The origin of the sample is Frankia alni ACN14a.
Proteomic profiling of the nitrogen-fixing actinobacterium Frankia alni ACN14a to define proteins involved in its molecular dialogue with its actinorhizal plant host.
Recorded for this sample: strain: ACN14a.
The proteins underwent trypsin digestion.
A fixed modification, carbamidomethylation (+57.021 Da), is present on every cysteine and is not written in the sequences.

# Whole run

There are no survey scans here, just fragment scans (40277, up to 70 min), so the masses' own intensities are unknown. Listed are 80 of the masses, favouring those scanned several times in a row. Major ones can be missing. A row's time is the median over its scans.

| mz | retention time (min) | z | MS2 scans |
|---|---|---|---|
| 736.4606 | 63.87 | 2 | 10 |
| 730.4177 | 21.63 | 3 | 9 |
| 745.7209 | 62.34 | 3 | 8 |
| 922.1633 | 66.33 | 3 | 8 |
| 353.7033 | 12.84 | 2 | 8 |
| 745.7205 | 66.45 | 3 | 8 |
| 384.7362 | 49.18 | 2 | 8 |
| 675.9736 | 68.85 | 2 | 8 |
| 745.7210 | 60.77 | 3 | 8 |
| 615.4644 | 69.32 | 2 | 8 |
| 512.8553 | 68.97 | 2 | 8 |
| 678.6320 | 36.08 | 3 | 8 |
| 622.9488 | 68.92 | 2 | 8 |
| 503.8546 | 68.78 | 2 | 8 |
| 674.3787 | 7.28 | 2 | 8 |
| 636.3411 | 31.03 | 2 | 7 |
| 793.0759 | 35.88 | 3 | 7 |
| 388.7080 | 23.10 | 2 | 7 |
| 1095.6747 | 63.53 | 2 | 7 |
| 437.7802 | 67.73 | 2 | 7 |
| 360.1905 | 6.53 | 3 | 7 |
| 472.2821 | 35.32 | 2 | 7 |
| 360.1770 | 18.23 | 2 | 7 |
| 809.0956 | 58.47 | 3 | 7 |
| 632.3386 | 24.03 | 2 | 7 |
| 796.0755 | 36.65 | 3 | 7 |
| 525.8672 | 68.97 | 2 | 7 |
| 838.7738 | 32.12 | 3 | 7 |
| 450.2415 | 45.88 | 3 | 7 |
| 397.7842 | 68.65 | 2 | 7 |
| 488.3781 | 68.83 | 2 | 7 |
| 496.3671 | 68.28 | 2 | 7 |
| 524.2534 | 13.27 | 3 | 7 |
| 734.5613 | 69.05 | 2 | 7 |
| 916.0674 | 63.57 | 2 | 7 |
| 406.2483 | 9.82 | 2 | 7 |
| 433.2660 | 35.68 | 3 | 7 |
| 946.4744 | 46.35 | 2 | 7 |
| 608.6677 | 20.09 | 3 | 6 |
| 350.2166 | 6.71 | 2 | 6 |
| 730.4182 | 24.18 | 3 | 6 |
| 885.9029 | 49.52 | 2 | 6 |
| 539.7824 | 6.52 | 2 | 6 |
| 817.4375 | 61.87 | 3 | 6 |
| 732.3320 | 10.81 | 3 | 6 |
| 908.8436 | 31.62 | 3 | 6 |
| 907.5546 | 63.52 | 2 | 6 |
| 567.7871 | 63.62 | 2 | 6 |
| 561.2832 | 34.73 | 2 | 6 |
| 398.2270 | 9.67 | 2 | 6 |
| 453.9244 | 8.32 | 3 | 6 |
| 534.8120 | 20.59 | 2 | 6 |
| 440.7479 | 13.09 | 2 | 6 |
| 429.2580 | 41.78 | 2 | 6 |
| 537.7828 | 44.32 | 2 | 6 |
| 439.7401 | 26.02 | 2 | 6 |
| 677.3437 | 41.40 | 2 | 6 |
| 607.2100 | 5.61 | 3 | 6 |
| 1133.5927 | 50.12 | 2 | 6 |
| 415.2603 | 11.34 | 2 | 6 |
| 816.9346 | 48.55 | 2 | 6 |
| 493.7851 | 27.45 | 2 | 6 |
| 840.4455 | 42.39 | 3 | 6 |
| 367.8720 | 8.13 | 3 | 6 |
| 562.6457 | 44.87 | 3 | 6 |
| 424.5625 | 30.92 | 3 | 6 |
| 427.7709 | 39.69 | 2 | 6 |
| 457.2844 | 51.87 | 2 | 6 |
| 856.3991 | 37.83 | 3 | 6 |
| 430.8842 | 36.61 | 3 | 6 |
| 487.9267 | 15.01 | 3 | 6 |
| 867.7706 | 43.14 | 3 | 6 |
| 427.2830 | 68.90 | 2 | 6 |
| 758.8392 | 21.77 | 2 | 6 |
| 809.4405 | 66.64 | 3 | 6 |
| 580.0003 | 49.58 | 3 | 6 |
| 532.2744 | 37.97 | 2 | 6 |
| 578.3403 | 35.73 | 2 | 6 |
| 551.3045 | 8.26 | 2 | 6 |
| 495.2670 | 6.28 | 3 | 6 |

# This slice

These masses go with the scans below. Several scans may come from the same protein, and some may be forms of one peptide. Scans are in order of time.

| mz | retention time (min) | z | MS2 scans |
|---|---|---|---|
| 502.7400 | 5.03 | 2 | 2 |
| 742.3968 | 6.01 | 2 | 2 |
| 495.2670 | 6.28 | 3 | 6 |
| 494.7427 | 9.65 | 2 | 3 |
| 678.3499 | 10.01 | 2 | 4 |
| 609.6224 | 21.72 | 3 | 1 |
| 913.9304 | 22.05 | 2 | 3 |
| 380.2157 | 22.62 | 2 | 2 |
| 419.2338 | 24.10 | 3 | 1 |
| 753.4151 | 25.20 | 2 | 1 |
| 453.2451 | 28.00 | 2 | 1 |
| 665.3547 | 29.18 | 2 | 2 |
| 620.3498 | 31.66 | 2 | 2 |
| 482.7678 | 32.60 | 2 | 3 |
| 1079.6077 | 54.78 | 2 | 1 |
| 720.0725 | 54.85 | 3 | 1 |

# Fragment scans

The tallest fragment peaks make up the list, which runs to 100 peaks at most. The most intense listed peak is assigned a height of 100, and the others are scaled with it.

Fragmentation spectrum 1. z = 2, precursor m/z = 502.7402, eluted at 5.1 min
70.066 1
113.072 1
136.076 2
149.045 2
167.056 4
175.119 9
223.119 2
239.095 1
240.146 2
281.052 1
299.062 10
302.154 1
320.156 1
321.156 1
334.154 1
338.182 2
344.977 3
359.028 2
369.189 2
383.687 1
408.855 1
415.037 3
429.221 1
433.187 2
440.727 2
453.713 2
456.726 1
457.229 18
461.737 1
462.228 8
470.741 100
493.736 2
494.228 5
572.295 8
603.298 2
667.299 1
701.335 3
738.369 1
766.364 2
Plausible peptides:
  M[Oxidation]REPHYR	99%
Protein: Small ribosomal subunit protein bS16 (rpsP, Q0RDP2)
Peak identities:
- 470.741: parent-64(2+)
- 457.229: y3-18
- 175.119: y1
- 572.295: y4
- 494.228: parent-17(2+)
- 701.335: y5
- 493.736: parent-18(2+)
- 766.364: b6-64
- 603.298: b5-64
- 369.189: b3-64
- 338.182: y2
- 433.187: b3
- 136.076: Imm-Y
- 240.146: b2-64
- 334.154: b5(2+)
- 429.221: y6(2+)
- 70.066: Imm-P
- 667.299: b5
- 321.156: y2-17

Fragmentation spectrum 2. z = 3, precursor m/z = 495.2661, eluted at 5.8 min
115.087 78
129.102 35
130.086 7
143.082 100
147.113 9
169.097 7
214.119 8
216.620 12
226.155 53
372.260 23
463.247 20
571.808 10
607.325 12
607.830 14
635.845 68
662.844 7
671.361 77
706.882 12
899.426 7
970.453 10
Plausible peptides:
  AAAGAEDRPATTPKK	99%
Protein: Small ribosomal subunit protein bS16 (rpsP, Q0RDP2)
Peak identities:
- 143.082: b2
- 115.087: a2
- 671.361: y13(2+)
- 635.845: y12(2+)
- 226.155: int. PK
- 129.102: y1-18
- 372.260: y3
- 607.830: y11(2+) M+1
- 706.882: y14(2+)
- 607.325: y11(2+)
- 571.808: y10(2+)
- 147.113: y1
- 214.119: b3
- 130.086: y1-17
- 662.844: y13-17(2+)
- 169.097: int. PA

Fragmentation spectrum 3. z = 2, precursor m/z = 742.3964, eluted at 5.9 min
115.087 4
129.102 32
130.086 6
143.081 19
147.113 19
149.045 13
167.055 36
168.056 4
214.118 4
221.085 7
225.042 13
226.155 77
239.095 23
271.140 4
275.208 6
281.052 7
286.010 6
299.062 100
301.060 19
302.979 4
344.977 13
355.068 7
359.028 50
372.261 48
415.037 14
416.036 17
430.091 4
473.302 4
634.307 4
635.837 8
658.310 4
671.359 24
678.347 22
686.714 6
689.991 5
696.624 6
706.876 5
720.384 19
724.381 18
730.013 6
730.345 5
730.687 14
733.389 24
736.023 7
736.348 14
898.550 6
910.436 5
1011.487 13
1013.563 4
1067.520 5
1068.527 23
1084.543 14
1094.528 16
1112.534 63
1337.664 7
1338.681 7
The same neutral mass as scan 2, in a different charge state and at about the same time. The peaks in common include that scan's b2, b3, y1, y3, y12(2+), y13(2+) and y14(2+).
Plausible peptides:
  AAAGAEDRPATTPKK	99%
Protein: Small ribosomal subunit protein bS16 (rpsP, Q0RDP2)
Peak identities:
- 1112.534: b12
- 372.261: y3
- 129.102: y1-18
- 733.389: parent-18(2+)
- 671.359: y13(2+)
- 143.081: b2
- 147.113: y1
- 1094.528: b12-18
- 1084.543: a12
- 1011.487: b11
- 635.837: y12(2+)
- 1337.664: b14
- 898.550: y8
- 275.208: y2
- 130.086: y1-17
- 910.436: b10
- 706.876: y14(2+)
- 115.087: a2
- 271.140: b4
- 214.118: b3
- 1013.563: y9
- 473.302: y4

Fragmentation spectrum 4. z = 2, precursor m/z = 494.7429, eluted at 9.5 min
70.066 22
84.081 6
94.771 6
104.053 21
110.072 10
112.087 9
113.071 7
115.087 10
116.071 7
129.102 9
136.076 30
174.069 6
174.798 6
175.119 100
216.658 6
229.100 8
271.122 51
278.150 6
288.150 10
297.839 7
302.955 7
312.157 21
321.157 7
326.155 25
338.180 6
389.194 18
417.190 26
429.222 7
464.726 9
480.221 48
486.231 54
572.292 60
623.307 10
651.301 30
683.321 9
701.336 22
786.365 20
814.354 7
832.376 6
Against scan 1, the neutral mass is about 15.99 Da lighter. Shared peaks include scan 1's y1, y2, y4, y5 and y6(2+). Moved by the same mass, divided by the ion's charge: scan 1's b3 to 417.190, b5 to 651.301, b5(2+) to 326.155.
Plausible peptides:
  MREPHYR	99%
Protein: Small ribosomal subunit protein bS16 (rpsP, Q0RDP2)
Peak identities:
- 175.119: y1
- 572.292: y4
- 486.231: parent-17(2+)
- 271.122: b2-17
- 136.076: Imm-Y
- 651.301: b5
- 417.190: b3
- 326.155: b5(2+)
- 70.066: Imm-P
- 701.336: y5
- 104.053: Imm-M
- 389.194: a3
- 288.150: b2
- 623.307: a5
- 110.072: Imm-H
- 112.087: Imm-R-17
- 683.321: y5-18
- 321.157: y2-17
- 429.222: y6(2+)
- 338.180: y2

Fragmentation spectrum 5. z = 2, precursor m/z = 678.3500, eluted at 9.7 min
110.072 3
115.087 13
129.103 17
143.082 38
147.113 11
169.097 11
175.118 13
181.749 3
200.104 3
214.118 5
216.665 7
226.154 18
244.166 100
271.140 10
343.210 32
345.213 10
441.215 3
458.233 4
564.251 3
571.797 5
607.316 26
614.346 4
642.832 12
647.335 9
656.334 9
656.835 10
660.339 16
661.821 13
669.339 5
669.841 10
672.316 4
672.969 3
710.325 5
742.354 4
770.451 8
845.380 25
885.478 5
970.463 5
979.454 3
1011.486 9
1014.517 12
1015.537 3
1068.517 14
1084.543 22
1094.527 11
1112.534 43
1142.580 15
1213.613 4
Against scan 2, the neutral mass is about 128.09 Da lighter. The peaks in common include that scan's b2, b3 and y1. Moved by the same mass, divided by the ion's charge: that scan's y3 to 244.166 (y2 here), y12(2+) to 571.797 (y11(2+) here), y13(2+) to 607.316 (y12(2+) here), y14(2+) to 642.832 (y13(2+) here).
Plausible peptides:
  AAAGAEDRPATTPK	99%
Protein: Small ribosomal subunit protein bS16 (rpsP, Q0RDP2)
Peak identities:
- 244.166: y2
- 1112.534: b12
- 143.082: b2
- 607.316: y12(2+)
- 1084.543: a12
- 226.154: y2-18
- 129.103: y1-18
- 1142.580: y11
- 115.087: a2
- 642.832: y13(2+)
- 1014.517: y9
- 1094.527: b12-18
- 147.113: y1
- 169.097: int. PA
- 271.140: b4
- 345.213: y3
- 669.841: parent-17(2+)
- 1011.486: b11
- 770.451: y7
- 214.118: b3
- 885.478: y8
- 571.797: y11(2+)
- 669.339: parent-18(2+)
- 1213.613: y12
- 614.346: y6
- 742.354: b8
- 200.104: int. AAG

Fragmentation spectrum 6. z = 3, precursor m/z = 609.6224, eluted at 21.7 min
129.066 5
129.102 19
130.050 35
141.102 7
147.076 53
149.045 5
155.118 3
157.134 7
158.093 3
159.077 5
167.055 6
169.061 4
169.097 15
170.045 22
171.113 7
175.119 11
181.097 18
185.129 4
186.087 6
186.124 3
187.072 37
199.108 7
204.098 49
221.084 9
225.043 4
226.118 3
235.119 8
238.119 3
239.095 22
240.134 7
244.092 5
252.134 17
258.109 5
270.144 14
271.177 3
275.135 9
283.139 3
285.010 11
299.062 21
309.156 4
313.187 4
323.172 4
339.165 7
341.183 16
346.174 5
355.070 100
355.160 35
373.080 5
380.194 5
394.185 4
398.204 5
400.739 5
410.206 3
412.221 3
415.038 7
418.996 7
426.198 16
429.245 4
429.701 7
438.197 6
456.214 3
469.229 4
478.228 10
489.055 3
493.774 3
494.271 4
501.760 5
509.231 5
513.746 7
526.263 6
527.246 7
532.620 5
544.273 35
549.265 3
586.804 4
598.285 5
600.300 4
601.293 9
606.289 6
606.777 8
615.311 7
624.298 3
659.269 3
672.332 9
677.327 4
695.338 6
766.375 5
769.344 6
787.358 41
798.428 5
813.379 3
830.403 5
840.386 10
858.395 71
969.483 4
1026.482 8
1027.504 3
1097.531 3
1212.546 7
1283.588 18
Plausible peptides:
  KAASADGADAPAADAPTAAGQ	99%
Protein: Small ribosomal subunit protein bS16 (rpsP, Q0RDP2)
Peak identities:
- 858.395: b10
- 147.076: y1
- 204.098: y2
- 787.358: b9
- 187.072: y2-17
- 544.273: b6
- 355.160: int. ADAP
- 130.050: y1-17
- 181.097: int. PT-18
- 1283.588: b15
- 252.134: int. APT-18
- 341.183: b4-17
- 426.198: int. PAADA
- 169.097: int. AP
- 270.144: int. APT
- 840.386: b10-18
- 478.228: b11(2+)
- 672.332: b8
- 275.135: y3
- 601.293: b7
- 606.777: b14(2+)
- 1026.482: b12
- 199.108: int. PT
- 429.701: b10(2+)
- 1212.546: b14
- 141.102: int. AP-28
- 240.134: int. APA
- 527.246: b6-17
- 513.746: b12(2+)
- 171.113: int. PT-28
- 615.311: y7
- 526.263: b6-18
- 186.087: y2-18
- 769.344: b9-18
- 398.204: int. PTAAG
- 830.403: a10
- 598.285: y7-17
- 129.066: y1-18
- 258.109: y3-17
- 346.174: y4
- 159.077: int. AS
- 244.092: int. ADG
- 429.245: b5
- 394.185: b9(2+)
- 271.177: b3
- 1097.531: b13
- 412.221: b5-17
- 549.265: b13(2+)

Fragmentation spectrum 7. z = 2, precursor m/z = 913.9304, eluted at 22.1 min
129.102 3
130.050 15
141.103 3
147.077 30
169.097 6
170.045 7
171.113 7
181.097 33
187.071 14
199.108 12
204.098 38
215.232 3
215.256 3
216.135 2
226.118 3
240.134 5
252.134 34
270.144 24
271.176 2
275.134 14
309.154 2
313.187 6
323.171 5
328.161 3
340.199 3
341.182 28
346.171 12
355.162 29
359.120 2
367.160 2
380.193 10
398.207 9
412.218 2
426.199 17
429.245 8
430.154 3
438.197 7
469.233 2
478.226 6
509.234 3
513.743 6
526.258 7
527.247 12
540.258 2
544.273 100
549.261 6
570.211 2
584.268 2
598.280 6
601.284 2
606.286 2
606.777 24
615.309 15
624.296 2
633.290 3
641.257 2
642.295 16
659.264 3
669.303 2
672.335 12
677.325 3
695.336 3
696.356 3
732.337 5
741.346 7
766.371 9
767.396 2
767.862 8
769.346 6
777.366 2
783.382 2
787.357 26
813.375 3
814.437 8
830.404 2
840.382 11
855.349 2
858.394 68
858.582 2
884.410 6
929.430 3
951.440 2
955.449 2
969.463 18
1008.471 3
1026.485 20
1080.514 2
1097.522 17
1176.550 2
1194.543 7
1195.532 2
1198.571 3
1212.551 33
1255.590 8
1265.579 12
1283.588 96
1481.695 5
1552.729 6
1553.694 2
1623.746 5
Same neutral mass as scan 6, at another charge and at about the same time. Shared peaks include scan 6's b14, b14(2+), b15, y1, y2, y3, y4 and y7.
Plausible peptides:
  KAASADGADAPAADAPTAAGQ	99%
Protein: Small ribosomal subunit protein bS16 (rpsP, Q0RDP2)
Peak identities:
- 544.273: b6
- 1283.588: b15
- 858.394: b10
- 204.098: y2
- 252.134: int. APT-18
- 181.097: int. PT-18
- 1212.551: b14
- 147.077: y1
- 355.162: int. ADAP
- 341.182: b4-17
- 787.357: b9
- 606.777: b14(2+)
- 270.144: int. APT
- 1026.485: b12
- 969.463: y11
- 1097.522: b13
- 426.199: int. PAADA
- 642.295: b15(2+)
- 130.050: y1-17
- 615.309: y7
- 275.134: y3
- 187.071: y2-17
- 346.171: y4
- 672.335: b8
- 1265.579: b15-18
- 527.247: b6-17
- 199.108: int. PT
- 840.382: b10-18
- 1255.590: a15
- 767.862: b18-18(2+)
- 429.245: b5
- 526.258: b6-18
- 171.113: int. PT-28
- 741.346: b17(2+)
- 1194.543: b14-18
- 1552.729: b18
- 598.280: y7-17
- 169.097: int. AP
- 769.346: b9-18
- 549.261: b13(2+)
- 513.743: b12(2+)
- 478.226: b11(2+)
- 1623.746: b19
- 240.134: int. APA
- 732.337: b17-18(2+)
- 1481.695: b17
- 340.199: b4-18
- 633.290: b15-18(2+)
- 328.161: y4-18
- 141.103: int. AP-28
- 1008.471: b12-18
- 540.258: b13-18(2+)
- 271.176: b3
- 830.404: a10
- 359.120: int. DGAD
- 412.218: b5-17
- 1195.532: b14-17
- 584.268: b7-17
- 955.449: b11

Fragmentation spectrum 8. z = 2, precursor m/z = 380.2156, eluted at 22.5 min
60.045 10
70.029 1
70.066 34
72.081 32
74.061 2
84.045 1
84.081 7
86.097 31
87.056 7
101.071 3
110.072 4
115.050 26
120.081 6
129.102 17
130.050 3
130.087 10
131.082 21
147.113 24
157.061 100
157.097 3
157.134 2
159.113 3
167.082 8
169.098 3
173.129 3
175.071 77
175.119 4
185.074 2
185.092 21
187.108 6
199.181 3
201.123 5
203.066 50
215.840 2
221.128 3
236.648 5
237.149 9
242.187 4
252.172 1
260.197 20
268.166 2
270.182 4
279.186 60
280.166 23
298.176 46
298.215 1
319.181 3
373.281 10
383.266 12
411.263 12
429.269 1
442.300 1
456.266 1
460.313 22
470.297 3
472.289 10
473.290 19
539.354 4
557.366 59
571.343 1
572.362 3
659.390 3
Plausible peptides:
  SDPSIIK	99%
Protein: Small ribosomal subunit protein bS16 (rpsP, Q0RDP2)
Peak identities:
- 175.071: a2
- 279.186: y5(2+)
- 557.366: y5
- 203.066: b2
- 298.176: int. PSI
- 70.066: Imm-P
- 86.097: Imm-L/I
- 147.113: y1
- 280.166: int. PSI-18
- 460.313: y4
- 185.092: int. PS
- 260.197: y2
- 129.102: y1-18
- 411.263: int. PSII
- 130.087: y1-17
- 60.045: a1
- 373.281: y3
- 167.082: int. PS-18
- 84.081: Imm-K-17
- 201.123: int. SI
- 270.182: y5-18(2+)
- 242.187: y2-18
- 539.354: y5-18
- 157.097: int. PS-28
- 173.129: int. SI-28
- 442.300: y4-18

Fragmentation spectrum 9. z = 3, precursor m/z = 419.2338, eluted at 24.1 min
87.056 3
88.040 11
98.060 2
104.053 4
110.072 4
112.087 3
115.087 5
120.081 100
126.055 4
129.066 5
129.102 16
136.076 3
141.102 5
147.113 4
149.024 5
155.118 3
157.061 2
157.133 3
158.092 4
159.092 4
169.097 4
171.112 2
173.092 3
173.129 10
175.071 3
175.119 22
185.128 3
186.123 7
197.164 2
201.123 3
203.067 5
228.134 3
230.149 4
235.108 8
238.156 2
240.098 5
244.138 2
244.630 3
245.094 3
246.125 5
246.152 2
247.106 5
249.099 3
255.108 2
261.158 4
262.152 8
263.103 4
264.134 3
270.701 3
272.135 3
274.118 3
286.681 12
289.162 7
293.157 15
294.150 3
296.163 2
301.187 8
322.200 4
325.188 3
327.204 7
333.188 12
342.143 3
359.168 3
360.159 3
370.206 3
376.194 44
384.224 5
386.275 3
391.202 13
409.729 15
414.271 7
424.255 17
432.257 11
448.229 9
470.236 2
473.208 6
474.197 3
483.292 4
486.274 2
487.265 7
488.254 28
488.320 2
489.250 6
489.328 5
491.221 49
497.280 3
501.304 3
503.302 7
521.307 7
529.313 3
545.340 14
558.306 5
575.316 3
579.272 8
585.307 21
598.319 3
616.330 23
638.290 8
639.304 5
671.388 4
Plausible peptides:
  FKNLPAPPPM[Oxidation]K	99%
Protein: Small ribosomal subunit protein bS16 (rpsP, Q0RDP2)
Peak identities:
- 120.081: Imm-F
- 488.254: y4
- 585.307: y5
- 424.255: y4-64
- 129.102: y1-18
- 293.157: y5(2+)
- 391.202: y3
- 327.204: y3-64
- 521.307: y5-64
- 503.302: b4
- 261.158: y5-64(2+)
- 104.053: Imm-M
- 671.388: b6
- 147.113: y1
- 244.630: y4(2+)
- 87.056: Imm-N
- 325.188: int. NLP
- 294.150: y2
- 486.274: b4-17
Looks chimeric with: KTALSDFDSNR [z=3] - y1 175.119, b2 230.149, y2 289.162, b3 301.187, y3 376.194, b4 414.271, y4 491.221, b5 501.304, b6 616.330, y5 638.290

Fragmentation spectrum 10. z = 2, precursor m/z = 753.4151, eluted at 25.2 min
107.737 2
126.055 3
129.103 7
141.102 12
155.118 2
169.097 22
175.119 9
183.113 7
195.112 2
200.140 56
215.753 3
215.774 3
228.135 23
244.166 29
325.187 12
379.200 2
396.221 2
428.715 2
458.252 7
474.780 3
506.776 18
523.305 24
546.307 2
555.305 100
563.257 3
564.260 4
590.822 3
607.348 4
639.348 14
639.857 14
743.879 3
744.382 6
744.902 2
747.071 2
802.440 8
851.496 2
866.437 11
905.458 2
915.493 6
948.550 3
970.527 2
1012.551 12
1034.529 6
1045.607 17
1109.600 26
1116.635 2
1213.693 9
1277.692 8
Plausible peptides:
  NLPAPPPM[Oxidation]KVAEPK via the M+1 peak	85%
Protein: Small ribosomal subunit protein bS16 (rpsP, Q0RDP2)
Peak identities:
- 555.305: y10(2+)
- 200.140: a2
- 244.166: y2
- 1109.600: y10
- 523.305: y10-64(2+)
- 228.135: b2
- 169.097: int. PA
- 506.776: y9(2+)
- 1045.607: y10-64
- 639.348: y12(2+)
- 325.187: b3
- 1012.551: y9
- 141.102: int. PA-28
- 1213.693: y12-64
- 1277.692: y12
- 129.103: y1-18
- 458.252: y8(2+)
- 915.493: y8
- 607.348: y12-64(2+)
- 948.550: y9-64
- 590.822: y11(2+)
- 474.780: y9-64(2+)
- 1116.635: y11-64
- 851.496: y8-64
- 379.200: b4-17
- 396.221: b4
- 546.307: y10-18(2+)
- 195.112: int. PP

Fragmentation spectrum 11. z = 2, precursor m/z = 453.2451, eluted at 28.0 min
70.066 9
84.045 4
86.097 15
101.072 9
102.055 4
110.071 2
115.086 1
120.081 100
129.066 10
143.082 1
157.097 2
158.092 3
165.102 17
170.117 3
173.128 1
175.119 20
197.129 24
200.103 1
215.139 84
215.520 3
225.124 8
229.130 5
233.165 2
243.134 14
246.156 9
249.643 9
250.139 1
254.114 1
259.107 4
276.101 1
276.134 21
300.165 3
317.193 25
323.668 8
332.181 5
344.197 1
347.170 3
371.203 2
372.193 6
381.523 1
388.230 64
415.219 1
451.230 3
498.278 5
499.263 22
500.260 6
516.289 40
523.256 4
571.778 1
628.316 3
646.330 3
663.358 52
Plausible peptides:
  EIFQAAAR	99%
Protein: Small ribosomal subunit protein bS16 (rpsP, Q0RDP2)
Peak identities:
- 120.081: Imm-F
- 215.139: a2
- 388.230: y4
- 663.358: y6
- 516.289: y5
- 317.193: y3
- 499.263: y5-17
- 276.134: int. FQ
- 175.119: y1
- 86.097: Imm-L/I
- 243.134: b2
- 246.156: y2
- 101.072: Imm-Q
- 323.668: y6-17(2+)
- 225.124: b2-18
- 372.193: b3-18
- 229.130: y2-17
- 332.181: y6(2+)
- 102.055: a1
- 84.045: Imm-E-18
- 347.170: int. FQA
- 646.330: y6-17
- 158.092: y1-17
- 300.165: y3-17
- 371.203: y4-17
- 115.086: int. AA-28
- 200.103: int. QA
- 143.082: int. AA

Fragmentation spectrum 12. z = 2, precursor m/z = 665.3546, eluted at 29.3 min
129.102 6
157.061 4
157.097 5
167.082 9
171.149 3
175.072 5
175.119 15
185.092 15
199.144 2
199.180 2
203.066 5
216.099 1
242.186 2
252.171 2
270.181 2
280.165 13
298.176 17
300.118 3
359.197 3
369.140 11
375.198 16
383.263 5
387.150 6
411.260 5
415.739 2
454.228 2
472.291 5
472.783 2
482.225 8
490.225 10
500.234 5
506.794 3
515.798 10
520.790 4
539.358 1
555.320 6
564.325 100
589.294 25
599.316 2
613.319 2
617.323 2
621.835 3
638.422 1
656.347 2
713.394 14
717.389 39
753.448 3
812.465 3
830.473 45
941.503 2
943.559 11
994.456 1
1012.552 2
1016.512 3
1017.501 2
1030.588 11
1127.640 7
Compared with scan 8, this peptide measures about 570.28 Da heavier. Shared peaks include scan 8's b2. Moved by the same mass: that scan's y1 to 717.389 (y6 here), y2 to 830.473 (y7 here), y3 to 943.559 (y8 here), y4 to 1030.588 (y9 here), y5 to 1127.640 (y10 here).
Plausible peptides:
  SDPSIIKVDAER	99%
Protein: Small ribosomal subunit protein bS16 (rpsP, Q0RDP2)
Peak identities:
- 564.325: y10(2+)
- 830.473: y7
- 717.389: y6
- 589.294: y5
- 298.176: int. PSI
- 375.198: y3
- 185.092: int. PS
- 175.119: y1
- 280.165: int. PSI-18
- 369.140: b4-18
- 1030.588: y9
- 943.559: y8
- 515.798: y9(2+)
- 490.225: y4
- 167.082: int. PS-18
- 482.225: b5-18
- 1127.640: y10
- 555.320: y10-18(2+)
- 387.150: b4
- 411.260: int. PSII
- 500.234: b5
- 175.072: a2
- 157.097: int. PS-28
- 203.066: b2
- 359.197: y6(2+)
- 812.465: y7-18
- 506.794: y9-18(2+)
- 621.835: y11(2+)
- 300.118: b3
- 613.319: b6
- 656.347: parent-18(2+)
- 242.186: int. IK
- 415.739: y7(2+)
- 539.358: int. PSIIK
- 638.422: int. PSIIKV

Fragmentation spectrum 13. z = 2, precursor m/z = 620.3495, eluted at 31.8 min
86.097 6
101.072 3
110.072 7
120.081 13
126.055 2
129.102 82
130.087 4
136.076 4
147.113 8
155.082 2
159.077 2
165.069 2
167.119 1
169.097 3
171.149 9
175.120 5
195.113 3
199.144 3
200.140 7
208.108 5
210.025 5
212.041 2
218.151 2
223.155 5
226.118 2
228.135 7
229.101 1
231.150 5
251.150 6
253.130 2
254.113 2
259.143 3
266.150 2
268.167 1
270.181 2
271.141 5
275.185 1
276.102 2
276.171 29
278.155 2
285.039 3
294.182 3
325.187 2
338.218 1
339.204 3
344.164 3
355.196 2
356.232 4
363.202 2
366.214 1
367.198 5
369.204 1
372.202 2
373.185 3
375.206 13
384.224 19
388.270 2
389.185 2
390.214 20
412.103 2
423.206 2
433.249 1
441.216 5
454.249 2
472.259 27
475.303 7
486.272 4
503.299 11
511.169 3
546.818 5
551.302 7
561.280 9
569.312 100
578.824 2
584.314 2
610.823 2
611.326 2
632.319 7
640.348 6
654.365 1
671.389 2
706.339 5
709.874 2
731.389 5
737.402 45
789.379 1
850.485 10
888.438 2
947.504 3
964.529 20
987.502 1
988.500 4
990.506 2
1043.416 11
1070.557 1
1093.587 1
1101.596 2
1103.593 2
Against scan 9, this peptide measures about 16.00 Da lighter. The peaks in common include scan 9's b4, b6 and y1. Shifted by that mass: that scan's y2 to 278.155, y3 to 375.206, y4 to 472.259, y5 to 569.312.
Plausible peptides:
  FKNLPAPPPMK	99%
Protein: Small ribosomal subunit protein bS16 (rpsP, Q0RDP2)
Peak identities:
- 569.312: y5
- 129.102: y1-18
- 737.402: y7
- 276.171: b2
- 472.259: y4
- 964.529: y9
- 390.214: b3
- 375.206: y3
- 120.081: Imm-F
- 503.299: b4
- 850.485: y8
- 147.113: y1
- 475.303: a4
- 228.135: int. NL
- 200.140: int. NL-28
- 640.348: y6
- 86.097: Imm-L/I
- 546.818: y10(2+)
- 356.232: int. KNL
- 130.087: y1-17
- 486.272: b4-17
- 169.097: int. PA
- 195.113: int. PP
- 947.504: y9-17
- 373.185: b3-17
- 259.143: b2-17
- 372.202: b3-18
- 671.389: b6
- 423.206: int. PPPM
- 454.249: y4-18
- 363.202: int. PAPP
- 325.187: int. NLP
- 278.155: y2
- 266.150: int. PAP
- 369.204: y7(2+)
- 229.101: int. PM
- 654.365: b6-17
- 433.249: b8(2+)
- 1093.587: b10
- 167.119: int. PP-28

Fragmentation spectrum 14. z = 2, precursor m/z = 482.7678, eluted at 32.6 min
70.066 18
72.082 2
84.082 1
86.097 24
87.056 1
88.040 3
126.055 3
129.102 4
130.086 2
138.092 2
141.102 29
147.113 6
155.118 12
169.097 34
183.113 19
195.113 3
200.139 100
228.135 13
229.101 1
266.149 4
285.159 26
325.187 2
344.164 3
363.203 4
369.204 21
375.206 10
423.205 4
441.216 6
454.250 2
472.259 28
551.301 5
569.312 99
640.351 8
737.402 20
Compared with scan 13, the neutral mass is about 275.16 Da lighter. Shared peaks include scan 13's y1, y3, y4, y5, y6, y7 and y7(2+). Shifted by that mass: that scan's b4 to 228.135 (b2 here).
Plausible peptides:
  NLPAPPPMK	99%
Protein: Small ribosomal subunit protein bS16 (rpsP, Q0RDP2)
Peak identities:
- 200.139: a2
- 569.312: y5
- 169.097: int. PA
- 141.102: int. PA-28
- 472.259: y4
- 285.159: y5(2+)
- 86.097: Imm-L/I
- 369.204: y7(2+)
- 737.402: y7
- 70.066: Imm-P
- 228.135: b2
- 375.206: y3
- 640.351: y6
- 147.113: y1
- 423.205: int. PPPM
- 363.203: int. PAPP
- 129.102: y1-18
- 266.149: int. PAP
- 195.113: int. PP
- 130.086: y1-17
- 454.250: y4-18
- 325.187: b3
- 84.082: Imm-K-17
- 87.056: a1
- 229.101: int. PM

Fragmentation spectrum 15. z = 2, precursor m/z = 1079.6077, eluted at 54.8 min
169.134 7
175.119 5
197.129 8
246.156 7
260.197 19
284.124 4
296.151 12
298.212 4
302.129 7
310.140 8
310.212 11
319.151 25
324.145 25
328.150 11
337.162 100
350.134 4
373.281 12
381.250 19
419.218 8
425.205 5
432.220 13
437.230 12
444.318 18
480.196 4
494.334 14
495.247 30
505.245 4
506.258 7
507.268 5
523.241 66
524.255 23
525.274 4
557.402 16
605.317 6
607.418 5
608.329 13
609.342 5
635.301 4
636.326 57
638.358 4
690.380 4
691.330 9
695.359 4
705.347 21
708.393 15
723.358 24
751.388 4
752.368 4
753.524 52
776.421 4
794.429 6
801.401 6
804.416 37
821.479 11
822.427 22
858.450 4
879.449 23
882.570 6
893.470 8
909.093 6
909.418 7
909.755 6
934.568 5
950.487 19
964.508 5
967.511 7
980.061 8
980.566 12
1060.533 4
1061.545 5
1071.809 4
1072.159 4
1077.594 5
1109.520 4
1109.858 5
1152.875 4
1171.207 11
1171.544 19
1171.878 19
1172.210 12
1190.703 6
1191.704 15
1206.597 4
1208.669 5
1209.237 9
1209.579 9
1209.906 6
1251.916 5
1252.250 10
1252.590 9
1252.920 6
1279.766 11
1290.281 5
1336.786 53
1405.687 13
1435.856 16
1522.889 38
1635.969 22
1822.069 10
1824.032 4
Plausible peptides:
  AQHWLSVGAQPTEPVLAILK	99%
Protein: Small ribosomal subunit protein bS16 (rpsP, Q0RDP2)
Peak identities:
- 337.162: b3
- 523.241: b4
- 636.326: b5
- 1336.786: y13
- 753.524: y7
- 1522.889: y15
- 804.416: b7-18
- 495.247: a4
- 324.145: int. HW
- 319.151: b3-18
- 723.358: b6
- 879.449: b8
- 822.427: b7
- 1635.969: y16
- 705.347: b6-18
- 950.487: b9
- 381.250: int. PVLA
- 260.197: y2
- 444.318: y4
- 557.402: y5
- 1435.856: y14
- 1191.704: y11-17
- 494.334: int. PVLAI
- 1405.687: b13
- 608.329: a5
- 296.151: int. HW-28
- 437.230: int. HWL
- 980.566: y18(2+) M+1
- 373.281: y3
- 310.212: int. PVL
- 328.150: int. PTE
- 1279.766: y12
- 980.061: y18(2+)
- 310.140: int. PTE-18
- 893.470: b17(2+)
- 197.129: int. PV
- 169.134: int. PV-28
- 794.429: a7
- 801.401: b15(2+)
- 1190.703: y11-18
- 882.570: y8
- 607.418: int. PVLAIL
- 425.205: int. PTEP
- 1061.545: b10-18 M+1
- 1060.533: b10-18
- 298.212: int. LAI
- 695.359: a6

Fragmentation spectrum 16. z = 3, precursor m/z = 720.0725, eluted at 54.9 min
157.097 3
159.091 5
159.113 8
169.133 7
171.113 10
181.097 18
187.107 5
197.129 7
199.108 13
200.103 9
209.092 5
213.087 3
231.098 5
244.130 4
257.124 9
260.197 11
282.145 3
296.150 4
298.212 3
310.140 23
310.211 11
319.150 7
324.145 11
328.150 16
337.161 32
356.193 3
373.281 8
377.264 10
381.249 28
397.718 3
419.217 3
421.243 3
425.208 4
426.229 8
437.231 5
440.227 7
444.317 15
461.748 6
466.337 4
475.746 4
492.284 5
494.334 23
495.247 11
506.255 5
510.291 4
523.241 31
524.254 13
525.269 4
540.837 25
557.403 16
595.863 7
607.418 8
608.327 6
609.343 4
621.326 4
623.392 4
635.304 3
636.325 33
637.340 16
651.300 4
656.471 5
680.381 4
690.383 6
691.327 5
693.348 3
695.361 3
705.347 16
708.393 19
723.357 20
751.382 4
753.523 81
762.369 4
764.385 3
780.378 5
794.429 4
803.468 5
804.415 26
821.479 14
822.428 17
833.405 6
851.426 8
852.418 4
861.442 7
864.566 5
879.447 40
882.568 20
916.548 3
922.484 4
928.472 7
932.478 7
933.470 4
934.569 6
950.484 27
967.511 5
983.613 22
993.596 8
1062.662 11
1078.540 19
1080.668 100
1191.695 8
The same neutral mass as scan 15, at another charge and at about the same time. Shared peaks include scan 15's b8, b9, y2, y3, y4, y5, y7 and y8.
Plausible peptides:
  AQHWLSVGAQPTEPVLAILK	99%
Protein: Small ribosomal subunit protein bS16 (rpsP, Q0RDP2)
Peak identities:
- 1080.668: y10
- 753.523: y7
- 879.447: b8
- 636.325: b5
- 337.161: b3
- 523.241: b4
- 381.249: int. PVLA
- 950.484: b9
- 804.415: b7-18
- 540.837: y10(2+)
- 494.334: int. PVLAI
- 310.140: int. PTE-18
- 983.613: y9
- 882.568: y8
- 723.357: b6
- 1078.540: b10
- 181.097: int. PT-18
- 822.428: b7
- 328.150: int. PTE
- 705.347: b6-18
- 557.403: y5
- 444.317: y4
- 199.108: int. PT
- 1062.662: y10-18
- 495.247: a4
- 310.211: int. PVL
- 260.197: y2
- 324.145: int. HW
- 171.113: int. PT-28
- 377.264: y7(2+)
- 200.103: b2
- 257.124: int. GAQ
- 607.418: int. PVLAIL
- 1191.695: y11-17
- 373.281: y3
- 159.113: int. SV-28
- 595.863: y11-18(2+)
- 932.478: b9-18
- 197.129: int. PV
- 861.442: b8-18
- 169.133: int. PV-28
- 319.150: b3-18
- 440.227: b8(2+)
- 608.327: a5
- 159.091: Imm-W
- 187.107: int. SV
- 437.231: int. HWL
- 656.471: y6
- 231.098: int. TE
- 922.484: a9
- 794.429: a7
- 296.150: int. HW-28
- 244.130: int. SVG
- 475.746: b9(2+)
- 157.097: int. VG
- 356.193: int. VGAQ
- 298.212: int. LAI
- 695.361: a6
- 213.087: int. TE-18

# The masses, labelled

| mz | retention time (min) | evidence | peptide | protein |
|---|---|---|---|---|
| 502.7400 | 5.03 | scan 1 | M[Oxidation]REPHYR | rpsP |
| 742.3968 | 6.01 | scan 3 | AAAGAEDRPATTPKK | rpsP |
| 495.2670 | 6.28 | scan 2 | AAAGAEDRPATTPKK | rpsP |
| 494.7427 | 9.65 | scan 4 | MREPHYR | rpsP |
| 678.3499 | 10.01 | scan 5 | AAAGAEDRPATTPK | rpsP |
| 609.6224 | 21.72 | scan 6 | KAASADGADAPAADAPTAAGQ | rpsP |
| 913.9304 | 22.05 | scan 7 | KAASADGADAPAADAPTAAGQ | rpsP |
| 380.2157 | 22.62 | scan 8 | SDPSIIK | rpsP |
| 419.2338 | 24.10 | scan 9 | FKNLPAPPPM[Oxidation]K | rpsP |
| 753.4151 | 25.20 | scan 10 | NLPAPPPM[Oxidation]KVAEPK via the M+1 peak | rpsP |
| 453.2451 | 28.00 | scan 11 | EIFQAAAR | rpsP |
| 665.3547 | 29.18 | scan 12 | SDPSIIKVDAER | rpsP |
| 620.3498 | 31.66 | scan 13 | FKNLPAPPPMK | rpsP |
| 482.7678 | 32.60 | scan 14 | NLPAPPPMK | rpsP |
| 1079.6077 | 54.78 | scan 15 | AQHWLSVGAQPTEPVLAILK | rpsP |
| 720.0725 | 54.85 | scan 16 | AQHWLSVGAQPTEPVLAILK | rpsP |

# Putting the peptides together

- Scans 1, 2, 3, 4, 5, 6, 7, 8, 9, 10, 11, 12, 13, 14, 15 and 16: 11 peptides of Small ribosomal subunit protein bS16 (rpsP, Q0RDP2). These scans cover residues 13-19, 44-75, 83-98, 103-125 and 128-148 of its 148 residues.